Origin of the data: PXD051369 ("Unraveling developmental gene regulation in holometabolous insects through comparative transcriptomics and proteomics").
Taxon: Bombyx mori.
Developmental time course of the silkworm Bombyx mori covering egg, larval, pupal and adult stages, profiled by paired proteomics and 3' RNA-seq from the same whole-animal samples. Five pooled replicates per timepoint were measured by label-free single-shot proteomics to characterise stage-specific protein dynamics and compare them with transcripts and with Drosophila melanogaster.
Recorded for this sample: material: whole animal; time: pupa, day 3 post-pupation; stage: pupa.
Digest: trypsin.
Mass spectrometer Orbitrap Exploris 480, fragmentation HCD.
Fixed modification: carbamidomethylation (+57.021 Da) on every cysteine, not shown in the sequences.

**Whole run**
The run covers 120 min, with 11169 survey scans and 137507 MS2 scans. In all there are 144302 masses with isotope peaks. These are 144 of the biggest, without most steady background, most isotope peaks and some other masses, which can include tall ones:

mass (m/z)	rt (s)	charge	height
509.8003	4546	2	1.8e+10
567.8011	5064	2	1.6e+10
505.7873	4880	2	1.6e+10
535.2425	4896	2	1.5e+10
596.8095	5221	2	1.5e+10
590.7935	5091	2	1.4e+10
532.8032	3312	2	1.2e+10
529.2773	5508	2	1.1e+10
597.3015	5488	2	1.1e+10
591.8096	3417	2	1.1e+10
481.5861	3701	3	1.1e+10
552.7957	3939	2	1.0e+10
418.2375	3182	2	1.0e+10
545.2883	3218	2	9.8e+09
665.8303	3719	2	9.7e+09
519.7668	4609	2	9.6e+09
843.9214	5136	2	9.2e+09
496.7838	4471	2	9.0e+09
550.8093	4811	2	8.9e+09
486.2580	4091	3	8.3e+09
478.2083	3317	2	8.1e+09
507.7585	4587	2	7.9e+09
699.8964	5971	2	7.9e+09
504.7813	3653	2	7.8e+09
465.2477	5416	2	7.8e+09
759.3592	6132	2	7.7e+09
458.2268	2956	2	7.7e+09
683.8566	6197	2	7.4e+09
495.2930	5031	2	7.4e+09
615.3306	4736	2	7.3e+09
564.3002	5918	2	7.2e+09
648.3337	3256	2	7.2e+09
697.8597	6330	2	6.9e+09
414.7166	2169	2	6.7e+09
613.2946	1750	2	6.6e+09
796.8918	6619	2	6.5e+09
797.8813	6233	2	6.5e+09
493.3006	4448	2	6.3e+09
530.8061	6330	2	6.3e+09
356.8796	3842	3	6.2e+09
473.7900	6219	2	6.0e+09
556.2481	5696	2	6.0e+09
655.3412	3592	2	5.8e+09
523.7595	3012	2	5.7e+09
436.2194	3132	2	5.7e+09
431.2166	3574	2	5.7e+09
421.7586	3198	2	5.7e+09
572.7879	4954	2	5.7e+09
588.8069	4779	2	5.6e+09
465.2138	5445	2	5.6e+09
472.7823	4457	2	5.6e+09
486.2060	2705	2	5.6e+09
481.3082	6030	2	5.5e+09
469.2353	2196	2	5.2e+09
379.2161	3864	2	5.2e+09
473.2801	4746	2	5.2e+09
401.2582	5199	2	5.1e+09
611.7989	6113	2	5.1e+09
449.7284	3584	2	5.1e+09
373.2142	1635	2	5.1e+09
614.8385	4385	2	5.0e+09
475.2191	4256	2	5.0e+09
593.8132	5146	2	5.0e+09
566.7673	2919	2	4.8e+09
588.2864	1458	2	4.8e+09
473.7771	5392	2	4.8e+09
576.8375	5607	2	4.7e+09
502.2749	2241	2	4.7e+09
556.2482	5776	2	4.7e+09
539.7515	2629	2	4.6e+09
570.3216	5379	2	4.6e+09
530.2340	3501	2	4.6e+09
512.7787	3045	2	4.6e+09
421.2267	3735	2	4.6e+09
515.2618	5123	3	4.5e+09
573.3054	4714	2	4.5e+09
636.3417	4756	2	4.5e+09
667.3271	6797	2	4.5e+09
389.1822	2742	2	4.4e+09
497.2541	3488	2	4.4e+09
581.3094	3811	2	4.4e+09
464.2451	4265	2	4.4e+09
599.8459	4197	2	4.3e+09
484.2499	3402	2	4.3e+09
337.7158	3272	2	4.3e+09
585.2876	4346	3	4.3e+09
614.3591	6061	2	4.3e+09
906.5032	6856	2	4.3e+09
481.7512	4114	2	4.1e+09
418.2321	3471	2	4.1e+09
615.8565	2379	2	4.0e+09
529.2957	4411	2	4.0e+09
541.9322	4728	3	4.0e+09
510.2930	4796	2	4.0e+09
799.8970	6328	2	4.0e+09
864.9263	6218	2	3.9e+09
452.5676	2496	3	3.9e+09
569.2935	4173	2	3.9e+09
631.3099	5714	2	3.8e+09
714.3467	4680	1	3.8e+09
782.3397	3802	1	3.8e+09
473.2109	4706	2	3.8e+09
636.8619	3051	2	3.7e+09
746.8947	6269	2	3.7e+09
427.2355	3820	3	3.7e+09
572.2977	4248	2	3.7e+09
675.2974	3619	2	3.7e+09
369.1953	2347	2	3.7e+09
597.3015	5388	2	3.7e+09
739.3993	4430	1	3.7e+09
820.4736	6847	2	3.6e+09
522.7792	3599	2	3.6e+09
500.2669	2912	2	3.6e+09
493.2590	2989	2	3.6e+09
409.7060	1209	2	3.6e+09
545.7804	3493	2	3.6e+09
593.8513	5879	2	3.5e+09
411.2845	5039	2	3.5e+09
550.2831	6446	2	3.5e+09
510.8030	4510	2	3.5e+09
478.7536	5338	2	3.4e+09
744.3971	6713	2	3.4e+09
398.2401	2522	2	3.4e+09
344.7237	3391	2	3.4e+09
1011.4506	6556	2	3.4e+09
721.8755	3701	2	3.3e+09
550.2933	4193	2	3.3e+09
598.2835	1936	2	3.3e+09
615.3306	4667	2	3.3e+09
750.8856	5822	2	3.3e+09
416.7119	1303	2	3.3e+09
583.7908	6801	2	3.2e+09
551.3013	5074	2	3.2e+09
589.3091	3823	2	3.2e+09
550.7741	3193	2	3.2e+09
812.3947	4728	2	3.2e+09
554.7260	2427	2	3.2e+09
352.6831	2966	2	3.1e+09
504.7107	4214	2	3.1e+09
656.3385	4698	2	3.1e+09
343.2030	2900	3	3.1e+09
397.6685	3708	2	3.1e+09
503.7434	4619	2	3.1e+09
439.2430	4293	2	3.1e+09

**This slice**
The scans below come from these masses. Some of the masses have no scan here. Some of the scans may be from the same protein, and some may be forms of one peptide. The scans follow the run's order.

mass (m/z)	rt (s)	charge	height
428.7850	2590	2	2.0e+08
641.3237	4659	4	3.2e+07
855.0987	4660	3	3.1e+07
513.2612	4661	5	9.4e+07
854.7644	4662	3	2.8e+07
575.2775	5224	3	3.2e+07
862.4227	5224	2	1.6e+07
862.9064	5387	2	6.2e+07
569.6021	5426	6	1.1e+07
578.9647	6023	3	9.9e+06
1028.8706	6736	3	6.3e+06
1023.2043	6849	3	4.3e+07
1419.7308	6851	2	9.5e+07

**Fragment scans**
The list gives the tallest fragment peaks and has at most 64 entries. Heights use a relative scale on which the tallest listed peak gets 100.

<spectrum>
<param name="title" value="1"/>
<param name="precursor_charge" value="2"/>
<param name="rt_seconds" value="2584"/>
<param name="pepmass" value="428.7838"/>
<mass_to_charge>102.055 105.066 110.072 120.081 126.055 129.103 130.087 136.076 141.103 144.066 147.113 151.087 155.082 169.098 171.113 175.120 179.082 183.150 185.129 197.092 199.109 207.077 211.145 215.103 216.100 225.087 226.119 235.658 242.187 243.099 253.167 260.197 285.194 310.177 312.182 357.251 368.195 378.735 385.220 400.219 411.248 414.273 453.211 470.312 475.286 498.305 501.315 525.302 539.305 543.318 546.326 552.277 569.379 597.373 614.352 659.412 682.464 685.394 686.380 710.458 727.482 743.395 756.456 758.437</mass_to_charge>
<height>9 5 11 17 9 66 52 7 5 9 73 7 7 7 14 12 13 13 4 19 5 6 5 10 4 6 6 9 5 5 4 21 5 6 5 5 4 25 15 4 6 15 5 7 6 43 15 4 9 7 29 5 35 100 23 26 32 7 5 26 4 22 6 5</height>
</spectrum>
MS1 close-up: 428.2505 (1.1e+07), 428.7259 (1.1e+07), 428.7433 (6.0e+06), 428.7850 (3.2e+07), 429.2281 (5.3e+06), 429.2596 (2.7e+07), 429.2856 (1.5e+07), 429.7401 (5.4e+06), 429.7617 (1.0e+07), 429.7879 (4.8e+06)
Identified fragments:
147.113	y1
260.197	y2
385.220	b3
498.305	b4
597.373	b5
710.458	b6
129.103	y1-H2O
130.087	y1-NH3
242.187	y2-H2O
253.167	b2-NH3
368.195	b3-NH3
470.312	a4
569.379	a5
682.464	a6
Sequence: IRDIVIK, highly likely

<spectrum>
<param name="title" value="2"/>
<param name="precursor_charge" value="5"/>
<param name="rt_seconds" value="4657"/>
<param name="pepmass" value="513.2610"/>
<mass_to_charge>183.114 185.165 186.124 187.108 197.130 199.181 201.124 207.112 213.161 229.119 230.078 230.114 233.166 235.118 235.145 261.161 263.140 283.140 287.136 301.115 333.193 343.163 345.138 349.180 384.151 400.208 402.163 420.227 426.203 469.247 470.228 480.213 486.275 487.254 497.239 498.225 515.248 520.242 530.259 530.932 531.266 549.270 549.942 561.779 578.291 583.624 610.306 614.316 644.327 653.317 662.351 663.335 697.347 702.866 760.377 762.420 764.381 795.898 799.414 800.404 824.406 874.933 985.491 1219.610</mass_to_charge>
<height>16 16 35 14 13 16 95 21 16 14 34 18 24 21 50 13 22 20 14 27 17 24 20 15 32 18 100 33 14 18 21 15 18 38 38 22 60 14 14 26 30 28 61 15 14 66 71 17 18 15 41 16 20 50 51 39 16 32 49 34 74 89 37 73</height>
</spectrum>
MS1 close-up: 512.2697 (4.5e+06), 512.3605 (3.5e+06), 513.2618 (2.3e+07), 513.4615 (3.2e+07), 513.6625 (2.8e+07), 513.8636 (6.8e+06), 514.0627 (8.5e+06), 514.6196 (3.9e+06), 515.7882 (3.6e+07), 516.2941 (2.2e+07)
Identified fragments:
333.193	y2
420.227	y3
549.270	y4
662.351	y5
799.414	y6
400.208	y6²⁺
985.491	y7
561.779	y8²⁺
1219.610	y9
610.306	y9²⁺
702.866	y11²⁺
760.377	y12²⁺
795.898	y13²⁺
530.932	y13³⁺
824.406	y14²⁺
549.942	y14³⁺
874.933	y15²⁺
583.624	y15³⁺
287.136	b3
402.163	b4
515.248	b5
614.316	b6
384.151	b4-H2O
497.239	b5-H2O
498.225	b5-NH3
697.347	b7-H2O
663.335	b14-H2O²⁺
487.254	a5
183.114	internal VT-H2O
185.165	internal LV-CO
186.124	internal GK
201.124	internal VT
213.161	internal LV
229.119	internal DL
230.078	internal ND
230.114	internal TGA
235.118	internal PH
301.115	internal AND
343.163	internal NDL
531.266	y13³⁺ isotope
Sequence: TANDLVTVTGADGKPHWHIESWK, almost certain

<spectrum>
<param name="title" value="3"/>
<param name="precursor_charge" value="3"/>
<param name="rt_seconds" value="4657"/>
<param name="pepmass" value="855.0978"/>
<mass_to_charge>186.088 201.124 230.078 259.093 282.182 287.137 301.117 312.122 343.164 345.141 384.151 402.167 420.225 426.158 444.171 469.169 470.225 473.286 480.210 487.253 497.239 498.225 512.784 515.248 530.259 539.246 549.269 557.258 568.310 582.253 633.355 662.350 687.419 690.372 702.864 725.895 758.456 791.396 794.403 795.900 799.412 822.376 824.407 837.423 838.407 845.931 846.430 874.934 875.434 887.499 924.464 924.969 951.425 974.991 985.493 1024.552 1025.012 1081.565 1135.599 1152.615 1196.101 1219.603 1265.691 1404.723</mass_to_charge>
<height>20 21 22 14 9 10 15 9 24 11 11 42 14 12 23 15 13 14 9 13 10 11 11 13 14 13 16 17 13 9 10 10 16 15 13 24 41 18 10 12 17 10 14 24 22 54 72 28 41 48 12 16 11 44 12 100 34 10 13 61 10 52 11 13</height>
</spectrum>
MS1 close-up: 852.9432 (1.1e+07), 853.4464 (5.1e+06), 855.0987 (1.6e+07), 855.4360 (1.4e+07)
Identified fragments:
420.225	y3
549.269	y4
662.350	y5
799.412	y6
985.493	y7
1219.603	y9
1404.723	y11
702.864	y11²⁺
795.900	y13²⁺
824.407	y14²⁺
874.934	y15²⁺
924.464	y16²⁺
974.991	y17²⁺
287.137	b3
402.167	b4
515.248	b5
384.151	b4-H2O
497.239	b5-H2O
498.225	b5-NH3
487.253	a5
301.117	internal AND
343.164	internal NDL
345.141	internal TGAD
875.434	y15²⁺ isotope
924.969	y16²⁺ isotope
Sequence: TANDLVTVTGADGKPHWHIESWK picked at isotope +1, almost certain

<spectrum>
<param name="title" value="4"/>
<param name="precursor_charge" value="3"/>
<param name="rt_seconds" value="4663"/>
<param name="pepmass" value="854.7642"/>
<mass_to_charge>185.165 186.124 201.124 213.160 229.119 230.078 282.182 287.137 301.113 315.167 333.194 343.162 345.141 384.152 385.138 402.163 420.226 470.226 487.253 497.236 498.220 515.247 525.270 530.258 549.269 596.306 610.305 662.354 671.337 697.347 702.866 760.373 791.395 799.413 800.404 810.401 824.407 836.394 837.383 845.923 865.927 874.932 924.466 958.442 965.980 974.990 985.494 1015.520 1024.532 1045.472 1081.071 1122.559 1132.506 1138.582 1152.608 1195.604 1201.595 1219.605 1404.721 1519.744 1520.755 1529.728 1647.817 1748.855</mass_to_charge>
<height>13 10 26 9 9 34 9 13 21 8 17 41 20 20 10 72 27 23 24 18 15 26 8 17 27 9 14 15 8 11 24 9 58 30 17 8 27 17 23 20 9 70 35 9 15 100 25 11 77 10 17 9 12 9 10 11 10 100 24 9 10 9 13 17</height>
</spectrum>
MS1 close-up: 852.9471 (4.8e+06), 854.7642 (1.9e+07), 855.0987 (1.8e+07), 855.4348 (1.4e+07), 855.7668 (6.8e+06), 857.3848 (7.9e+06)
Same neutral mass as scan 2, in a different charge state and at about the same time. Shared peaks include that scan's y6, y7, y9, y9²⁺, y11²⁺, y12²⁺, y14²⁺ and y15²⁺.
Identified fragments:
333.194	y2
420.226	y3
549.269	y4
662.354	y5
799.413	y6
985.494	y7
1122.559	y8
1219.605	y9
610.305	y9²⁺
1404.721	y11
702.866	y11²⁺
1519.744	y12
760.373	y12²⁺
1647.817	y14
824.407	y14²⁺
1748.855	y15
874.932	y15²⁺
924.466	y16²⁺
974.990	y17²⁺
1024.532	y18²⁺
1081.071	y19²⁺
1138.582	y20²⁺
1195.604	y21²⁺
287.137	b3
402.163	b4
515.247	b5
1201.595	y9-H2O
865.927	y15-H2O²⁺
965.980	y17-H2O²⁺
1015.520	y18-H2O²⁺
384.152	b4-H2O
385.138	b4-NH3
497.236	b5-H2O
498.220	b5-NH3
596.306	b6-H2O
697.347	b7-H2O
487.253	a5
185.165	internal LV-CO
186.124	internal GK
201.124	internal VT
213.160	internal LV
229.119	internal DL
230.078	internal ND
301.113	internal AND
343.162	internal NDL
345.141	internal TGAD
1520.755	y12 isotope
Sequence: TANDLVTVTGADGKPHWHIESWK, almost certain

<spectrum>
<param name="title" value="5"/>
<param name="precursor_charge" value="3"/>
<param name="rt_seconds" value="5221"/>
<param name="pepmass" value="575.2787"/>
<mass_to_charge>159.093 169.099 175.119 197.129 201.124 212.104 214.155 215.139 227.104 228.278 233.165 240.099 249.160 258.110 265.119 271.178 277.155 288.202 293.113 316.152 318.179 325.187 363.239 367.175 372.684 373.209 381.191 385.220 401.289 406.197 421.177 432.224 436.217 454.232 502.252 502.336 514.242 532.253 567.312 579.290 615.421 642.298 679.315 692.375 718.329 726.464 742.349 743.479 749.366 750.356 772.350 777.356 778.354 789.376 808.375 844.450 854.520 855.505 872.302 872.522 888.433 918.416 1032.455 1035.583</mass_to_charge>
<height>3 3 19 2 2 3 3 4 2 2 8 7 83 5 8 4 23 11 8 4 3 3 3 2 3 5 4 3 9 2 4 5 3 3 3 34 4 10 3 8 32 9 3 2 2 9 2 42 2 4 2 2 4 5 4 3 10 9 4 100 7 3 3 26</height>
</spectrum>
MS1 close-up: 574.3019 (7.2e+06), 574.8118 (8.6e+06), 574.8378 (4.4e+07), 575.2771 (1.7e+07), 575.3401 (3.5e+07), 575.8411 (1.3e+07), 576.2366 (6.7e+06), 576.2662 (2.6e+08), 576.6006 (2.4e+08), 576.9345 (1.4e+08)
Identified fragments:
318.179	y3
432.224	y4
579.290	y5
692.375	y6
367.175	b4
514.242	b5
642.298	b6
789.376	b7
918.416	b8
1032.455	b9
212.104	b3-H2O
772.350	b7-NH3
Sequence: TGAHFQFENLFNGNK, highly likely
Probable second peptide in the scan: LYEQLTILR, charge 2, m/z 574.84; its peaks: y1 175.119, b2 277.155, y2 288.202, y3 401.289, b3 406.197, y4 502.336, y5 615.421, y6 743.479, y7 872.522, y8 1035.583

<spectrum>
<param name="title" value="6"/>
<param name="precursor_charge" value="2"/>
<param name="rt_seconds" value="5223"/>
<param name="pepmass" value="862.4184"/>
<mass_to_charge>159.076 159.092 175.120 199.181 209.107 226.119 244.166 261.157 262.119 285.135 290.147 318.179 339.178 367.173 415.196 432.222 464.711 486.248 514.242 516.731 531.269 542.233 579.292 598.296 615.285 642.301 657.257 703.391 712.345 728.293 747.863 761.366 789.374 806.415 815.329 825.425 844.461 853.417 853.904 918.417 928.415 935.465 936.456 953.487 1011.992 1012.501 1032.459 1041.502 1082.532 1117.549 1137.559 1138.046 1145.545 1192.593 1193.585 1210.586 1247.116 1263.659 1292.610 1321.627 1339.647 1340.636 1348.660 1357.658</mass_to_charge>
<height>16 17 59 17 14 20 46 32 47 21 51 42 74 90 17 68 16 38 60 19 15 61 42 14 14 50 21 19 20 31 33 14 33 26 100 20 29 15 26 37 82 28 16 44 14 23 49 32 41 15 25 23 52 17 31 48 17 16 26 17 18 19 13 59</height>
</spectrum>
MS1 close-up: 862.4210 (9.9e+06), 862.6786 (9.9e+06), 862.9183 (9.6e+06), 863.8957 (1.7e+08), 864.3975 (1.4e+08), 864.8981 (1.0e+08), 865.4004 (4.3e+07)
Same neutral mass as scan 5, at another charge and at about the same time. Recurring here: that scan's b5, b6, b7, b8, b9, y3, y4 and y5.
Identified fragments:
261.157	y2
318.179	y3
432.222	y4
579.292	y5
806.415	y7
935.465	y8
1082.532	y9
1210.586	y10
1357.658	y11
747.863	y12²⁺
159.076	b2
367.173	b4
514.242	b5
642.301	b6
789.374	b7
918.417	b8
1032.459	b9
516.731	b9²⁺
1145.545	b10
1292.610	b11
415.196	y4-NH3
1192.593	y10-H2O
1339.647	y11-H2O
1340.636	y11-NH3
339.178	a4
486.248	a5
1117.549	a10
853.417	precursor-H2O²⁺
853.904	precursor-NH3²⁺
262.119	internal FN
285.135	internal HF
Sequence: TGAHFQFENLFNGNK, almost certain

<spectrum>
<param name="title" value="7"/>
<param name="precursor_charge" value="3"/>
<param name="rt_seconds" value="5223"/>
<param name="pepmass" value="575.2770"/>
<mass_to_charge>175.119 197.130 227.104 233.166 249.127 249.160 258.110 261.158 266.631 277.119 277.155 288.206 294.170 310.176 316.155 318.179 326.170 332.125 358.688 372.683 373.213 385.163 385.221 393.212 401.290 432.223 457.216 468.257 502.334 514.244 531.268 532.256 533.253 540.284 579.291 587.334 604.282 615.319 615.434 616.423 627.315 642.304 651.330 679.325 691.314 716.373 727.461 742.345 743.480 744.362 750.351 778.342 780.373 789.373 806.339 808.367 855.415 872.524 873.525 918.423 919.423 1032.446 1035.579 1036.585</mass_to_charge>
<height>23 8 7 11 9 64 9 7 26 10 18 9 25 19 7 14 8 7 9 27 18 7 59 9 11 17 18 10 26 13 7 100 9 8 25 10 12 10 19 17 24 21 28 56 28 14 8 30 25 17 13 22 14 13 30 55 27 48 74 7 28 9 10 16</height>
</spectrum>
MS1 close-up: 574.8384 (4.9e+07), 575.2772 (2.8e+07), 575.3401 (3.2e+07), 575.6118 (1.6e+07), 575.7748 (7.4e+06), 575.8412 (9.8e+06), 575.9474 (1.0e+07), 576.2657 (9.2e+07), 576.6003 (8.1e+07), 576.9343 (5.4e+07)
Same precursor as scan 5 and at about the same time. Recurring here: scan 5's b5, b6, b7, b8, y3, y4 and y5.
Identified fragments:
261.158	y2
318.179	y3
432.223	y4
579.291	y5
514.244	b5
642.304	b6
789.373	b7
918.423	b8
533.253	y9-NH3²⁺
Sequence: TGAHFQFENLFNGNK, highly likely
Probable second peptide in the scan: RLDM[+15.9949]FELDSFM[+15.9949]YK, charge 3, m/z 576.27; its peaks: y2 310.176, b3 385.221, y3 457.216, b4 532.256, y4 604.282, b5 679.325, y5 691.314, y6 806.339, b6 808.367, y7 919.423

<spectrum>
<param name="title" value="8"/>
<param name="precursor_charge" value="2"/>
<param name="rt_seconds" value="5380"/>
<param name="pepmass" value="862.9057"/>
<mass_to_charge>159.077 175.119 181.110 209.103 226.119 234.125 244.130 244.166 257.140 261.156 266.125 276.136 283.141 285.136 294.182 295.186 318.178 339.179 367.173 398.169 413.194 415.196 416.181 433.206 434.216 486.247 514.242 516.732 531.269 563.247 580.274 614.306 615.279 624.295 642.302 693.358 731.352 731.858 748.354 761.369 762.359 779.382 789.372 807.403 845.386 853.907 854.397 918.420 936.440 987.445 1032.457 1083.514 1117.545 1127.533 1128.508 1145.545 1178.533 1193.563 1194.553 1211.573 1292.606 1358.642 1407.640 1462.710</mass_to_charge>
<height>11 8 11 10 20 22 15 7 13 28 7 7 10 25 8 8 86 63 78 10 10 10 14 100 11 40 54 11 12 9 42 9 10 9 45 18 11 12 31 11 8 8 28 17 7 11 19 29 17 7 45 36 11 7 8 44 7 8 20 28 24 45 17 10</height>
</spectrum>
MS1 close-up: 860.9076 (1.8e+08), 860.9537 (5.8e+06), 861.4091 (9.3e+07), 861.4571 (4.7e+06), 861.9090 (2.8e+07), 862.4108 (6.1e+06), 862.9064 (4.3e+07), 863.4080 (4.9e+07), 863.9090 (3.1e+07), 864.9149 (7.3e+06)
Relative to scan 6, this peptide measures about 0.97 Da heavier. Recurring here: that scan's b7, b8, b9, b9²⁺, b10, b11, y2 and y3. Shifted by that mass: scan 6's y4 to 433.206, y5 to 580.274, y7 to 807.403, y8 to 936.440, y9 to 1083.514.
Identified fragments:
261.156	y2
318.178	y3
433.206	y4
580.274	y5
693.358	y6
807.403	y7
936.440	y8
1083.514	y9
1211.573	y10
1358.642	y11
748.354	y12²⁺
159.077	b2
367.173	b4
514.242	b5
642.302	b6
789.372	b7
918.420	b8
1032.457	b9
516.732	b9²⁺
1145.545	b10
1292.606	b11
1407.640	b12
244.130	y2-NH3
415.196	y4-H2O
416.181	y4-NH3
563.247	y5-NH3
1193.563	y10-H2O
1194.553	y10-NH3
624.295	b6-H2O
1127.533	b10-H2O
1128.508	b10-NH3
339.179	a4
486.247	a5
614.306	a6
1117.545	a10
853.907	precursor-H2O²⁺
854.397	precursor-NH3²⁺
181.110	internal AH-CO
209.103	internal AH
257.140	internal HF-CO
266.125	internal GAH
276.136	internal FQ
285.136	internal HF
413.194	internal HFQ
Sequence: TGAHFQFENLFN[+0.9840]GNK, almost certain

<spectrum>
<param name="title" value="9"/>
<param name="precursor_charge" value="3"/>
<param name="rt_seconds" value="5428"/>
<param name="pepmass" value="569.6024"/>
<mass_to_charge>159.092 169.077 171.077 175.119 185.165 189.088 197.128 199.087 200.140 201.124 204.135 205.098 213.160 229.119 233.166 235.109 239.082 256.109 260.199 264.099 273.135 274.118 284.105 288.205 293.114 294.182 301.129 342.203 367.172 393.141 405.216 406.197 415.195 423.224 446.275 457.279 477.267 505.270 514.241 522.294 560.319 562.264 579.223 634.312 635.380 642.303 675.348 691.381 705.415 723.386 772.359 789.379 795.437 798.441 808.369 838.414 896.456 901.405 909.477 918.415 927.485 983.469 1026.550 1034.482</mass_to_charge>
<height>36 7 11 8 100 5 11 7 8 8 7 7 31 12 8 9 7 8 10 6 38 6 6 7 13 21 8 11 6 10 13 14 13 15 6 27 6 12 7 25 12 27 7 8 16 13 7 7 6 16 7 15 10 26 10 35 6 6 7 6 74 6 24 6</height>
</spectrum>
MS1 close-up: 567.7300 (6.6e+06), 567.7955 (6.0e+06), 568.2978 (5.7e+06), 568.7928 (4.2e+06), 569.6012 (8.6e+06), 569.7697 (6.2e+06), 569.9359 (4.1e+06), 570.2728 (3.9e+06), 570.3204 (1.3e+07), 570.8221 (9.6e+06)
Identified fragments:
415.195	y4
562.264	y5
675.348	y6
367.172	b4
514.241	b5
642.303	b6
789.379	b7
918.415	b8
772.359	y7-NH3
901.405	y8-NH3
Sequence: TGAHFQFENLFN[-17.0265]GNK, less likely; alternatively TGAHFQFENLFNGN[-17.0265]K, less likely

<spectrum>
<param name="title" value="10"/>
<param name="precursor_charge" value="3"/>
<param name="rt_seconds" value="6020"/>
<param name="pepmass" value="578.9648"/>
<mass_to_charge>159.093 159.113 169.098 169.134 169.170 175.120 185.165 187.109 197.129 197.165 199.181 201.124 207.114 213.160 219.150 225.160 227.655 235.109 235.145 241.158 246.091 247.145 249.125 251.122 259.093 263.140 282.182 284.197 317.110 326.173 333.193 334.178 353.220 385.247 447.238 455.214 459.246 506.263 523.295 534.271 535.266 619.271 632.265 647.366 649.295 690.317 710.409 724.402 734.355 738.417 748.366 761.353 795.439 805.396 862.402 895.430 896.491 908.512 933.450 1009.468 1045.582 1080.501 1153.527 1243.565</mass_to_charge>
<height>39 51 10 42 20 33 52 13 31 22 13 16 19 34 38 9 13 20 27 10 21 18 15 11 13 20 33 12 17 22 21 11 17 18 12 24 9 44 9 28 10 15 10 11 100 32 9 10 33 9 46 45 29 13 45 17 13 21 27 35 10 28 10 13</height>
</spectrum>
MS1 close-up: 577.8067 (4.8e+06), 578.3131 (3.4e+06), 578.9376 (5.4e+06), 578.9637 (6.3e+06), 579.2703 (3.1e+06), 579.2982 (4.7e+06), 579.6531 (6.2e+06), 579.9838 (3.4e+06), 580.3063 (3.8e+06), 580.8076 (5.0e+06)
Identified fragments:
333.193	y2
447.238	y3
534.271	y4
649.295	y5
748.366	y6
895.430	y7
1153.527	y9
761.353	y13²⁺
213.160	b2
284.197	b3
385.247	b4
710.409	b7
632.265	y5-NH3
185.165	a2
317.110	internal N[+0.9840]SN
326.173	internal PVE
455.214	internal PVEE
159.093	Imm-W
Sequence: VLATPVEEFVN[+0.9840]SNWK picked at isotope +1, about even

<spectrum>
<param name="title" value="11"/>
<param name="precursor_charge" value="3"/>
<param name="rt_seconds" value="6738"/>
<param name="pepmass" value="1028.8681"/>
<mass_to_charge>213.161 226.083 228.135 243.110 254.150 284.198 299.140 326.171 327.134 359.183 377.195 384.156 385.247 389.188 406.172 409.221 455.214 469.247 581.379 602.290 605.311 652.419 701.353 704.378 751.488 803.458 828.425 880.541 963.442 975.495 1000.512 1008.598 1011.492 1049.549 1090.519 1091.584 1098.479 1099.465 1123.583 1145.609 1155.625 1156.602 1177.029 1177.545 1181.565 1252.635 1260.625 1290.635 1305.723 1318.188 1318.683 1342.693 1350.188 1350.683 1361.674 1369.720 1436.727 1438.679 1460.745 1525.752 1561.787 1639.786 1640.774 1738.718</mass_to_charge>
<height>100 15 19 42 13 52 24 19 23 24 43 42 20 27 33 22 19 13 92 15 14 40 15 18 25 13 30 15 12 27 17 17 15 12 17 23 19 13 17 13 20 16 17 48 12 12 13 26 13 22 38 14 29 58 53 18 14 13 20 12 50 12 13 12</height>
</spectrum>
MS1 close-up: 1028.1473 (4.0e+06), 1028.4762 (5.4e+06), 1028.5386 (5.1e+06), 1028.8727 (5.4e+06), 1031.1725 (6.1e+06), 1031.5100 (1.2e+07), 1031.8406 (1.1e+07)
Identified fragments:
581.379	y5
652.419	y6
751.488	y7
880.541	y8
1008.598	y9
1155.625	y10
1369.720	y12
1000.512	y17²⁺
1123.583	y19²⁺
1350.683	y23²⁺
1436.727	y25²⁺
213.161	b2
284.198	b3
385.247	b4
1252.635	b22²⁺
1305.723	y12-CH4SO
1318.683	y23-CH4SO²⁺
326.171	internal PVE
455.214	internal PVEE
602.290	internal PVEEF
701.353	internal PVEEFV
Sequence: VLATPVEEFVNSN[+0.9840]WKDVM[+15.9949]QEVAPPIVR, about even; alternatively VLATPVEEFVN[+0.9840]SNWKDVM[+15.9949]QEVAPPIVR, less likely; alternatively VLATPVEEFVNSNWKDVM[+15.9949]QEVAPPIVR picked at isotope +1, less likely

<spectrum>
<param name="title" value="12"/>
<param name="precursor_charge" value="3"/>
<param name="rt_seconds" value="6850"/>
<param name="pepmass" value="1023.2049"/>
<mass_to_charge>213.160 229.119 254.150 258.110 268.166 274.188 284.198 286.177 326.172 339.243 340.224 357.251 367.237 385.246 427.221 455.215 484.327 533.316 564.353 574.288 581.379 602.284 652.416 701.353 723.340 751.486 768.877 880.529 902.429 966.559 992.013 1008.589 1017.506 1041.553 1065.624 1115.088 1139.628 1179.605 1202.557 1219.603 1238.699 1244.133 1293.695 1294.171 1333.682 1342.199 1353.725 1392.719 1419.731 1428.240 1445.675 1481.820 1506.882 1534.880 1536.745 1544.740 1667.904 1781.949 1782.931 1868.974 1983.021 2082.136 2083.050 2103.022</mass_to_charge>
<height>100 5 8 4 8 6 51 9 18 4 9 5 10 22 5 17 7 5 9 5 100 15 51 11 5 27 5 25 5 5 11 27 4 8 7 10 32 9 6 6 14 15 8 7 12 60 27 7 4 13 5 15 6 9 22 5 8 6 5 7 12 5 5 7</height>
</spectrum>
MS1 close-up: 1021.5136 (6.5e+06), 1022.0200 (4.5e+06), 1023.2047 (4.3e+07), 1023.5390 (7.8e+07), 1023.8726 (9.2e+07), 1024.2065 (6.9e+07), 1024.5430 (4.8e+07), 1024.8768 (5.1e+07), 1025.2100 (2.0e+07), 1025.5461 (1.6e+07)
Identified fragments:
274.188	y2
484.327	y4
581.379	y5
652.416	y6
751.486	y7
880.529	y8
1008.589	y9
1139.628	y10
1238.699	y11
1353.725	y12
1481.820	y13
1667.904	y14
1781.949	y15
1868.974	y16
1983.021	y17
992.013	y17²⁺
1041.553	y18²⁺
1115.088	y19²⁺
1179.605	y20²⁺
1342.199	y23²⁺
1392.719	y24²⁺
1428.240	y25²⁺
213.160	b2
284.198	b3
385.246	b4
1244.133	b22²⁺
564.353	y5-NH3
1333.682	y23-NH3²⁺
1419.731	y25-NH3²⁺
367.237	b4-H2O
357.251	a4
229.119	internal VE
258.110	internal QE
268.166	internal VAP
286.177	internal LAT
326.172	internal PVE
427.221	internal TPVE
455.215	internal PVEE
602.284	internal PVEEF
701.353	internal PVEEFV
Sequence: VLATPVEEFVNSNWKDVMQEVAPPIVR, almost certain

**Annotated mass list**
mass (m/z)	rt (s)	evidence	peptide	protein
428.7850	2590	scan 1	IRDIVIK	Juvenile hormone binding protein (Q402D8)
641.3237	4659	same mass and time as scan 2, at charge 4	TANDLVTVTGADGKPHWHIESWK	Juvenile hormone binding protein (Q402D8)
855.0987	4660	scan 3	TANDLVTVTGADGKPHWHIESWK picked at isotope +1	Juvenile hormone binding protein (Q402D8)
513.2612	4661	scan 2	TANDLVTVTGADGKPHWHIESWK	Juvenile hormone binding protein (Q402D8)
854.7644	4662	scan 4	TANDLVTVTGADGKPHWHIESWK	Juvenile hormone binding protein (Q402D8)
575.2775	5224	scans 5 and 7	TGAHFQFENLFNGNK	Juvenile hormone binding protein (Q402D8)
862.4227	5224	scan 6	TGAHFQFENLFNGNK	Juvenile hormone binding protein (Q402D8)
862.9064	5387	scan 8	TGAHFQFENLFN[+0.9840]GNK	Juvenile hormone binding protein (Q402D8)
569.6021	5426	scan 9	TGAHFQFENLFN[-17.0265]GNK (only a guess)	Juvenile hormone binding protein (Q402D8), if the peptide is right
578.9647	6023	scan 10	VLATPVEEFVN[+0.9840]SNWK picked at isotope +1 (uncertain)	Juvenile hormone binding protein (Q402D8), if the peptide is right
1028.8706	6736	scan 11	VLATPVEEFVNSN[+0.9840]WKDVM[+15.9949]QEVAPPIVR (uncertain)	Juvenile hormone binding protein (Q402D8)
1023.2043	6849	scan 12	VLATPVEEFVNSNWKDVMQEVAPPIVR	Juvenile hormone binding protein (Q402D8)
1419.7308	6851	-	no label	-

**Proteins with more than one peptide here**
- Scans 1, 2, 3, 4, 5, 6, 7, 8, 11 and 12: 4 peptides of Juvenile hormone binding protein (an0128, Q402D8). These scans cover residues 135-164 and 171-212 of its 237 residues. Scans 9 and 10 may belong here too.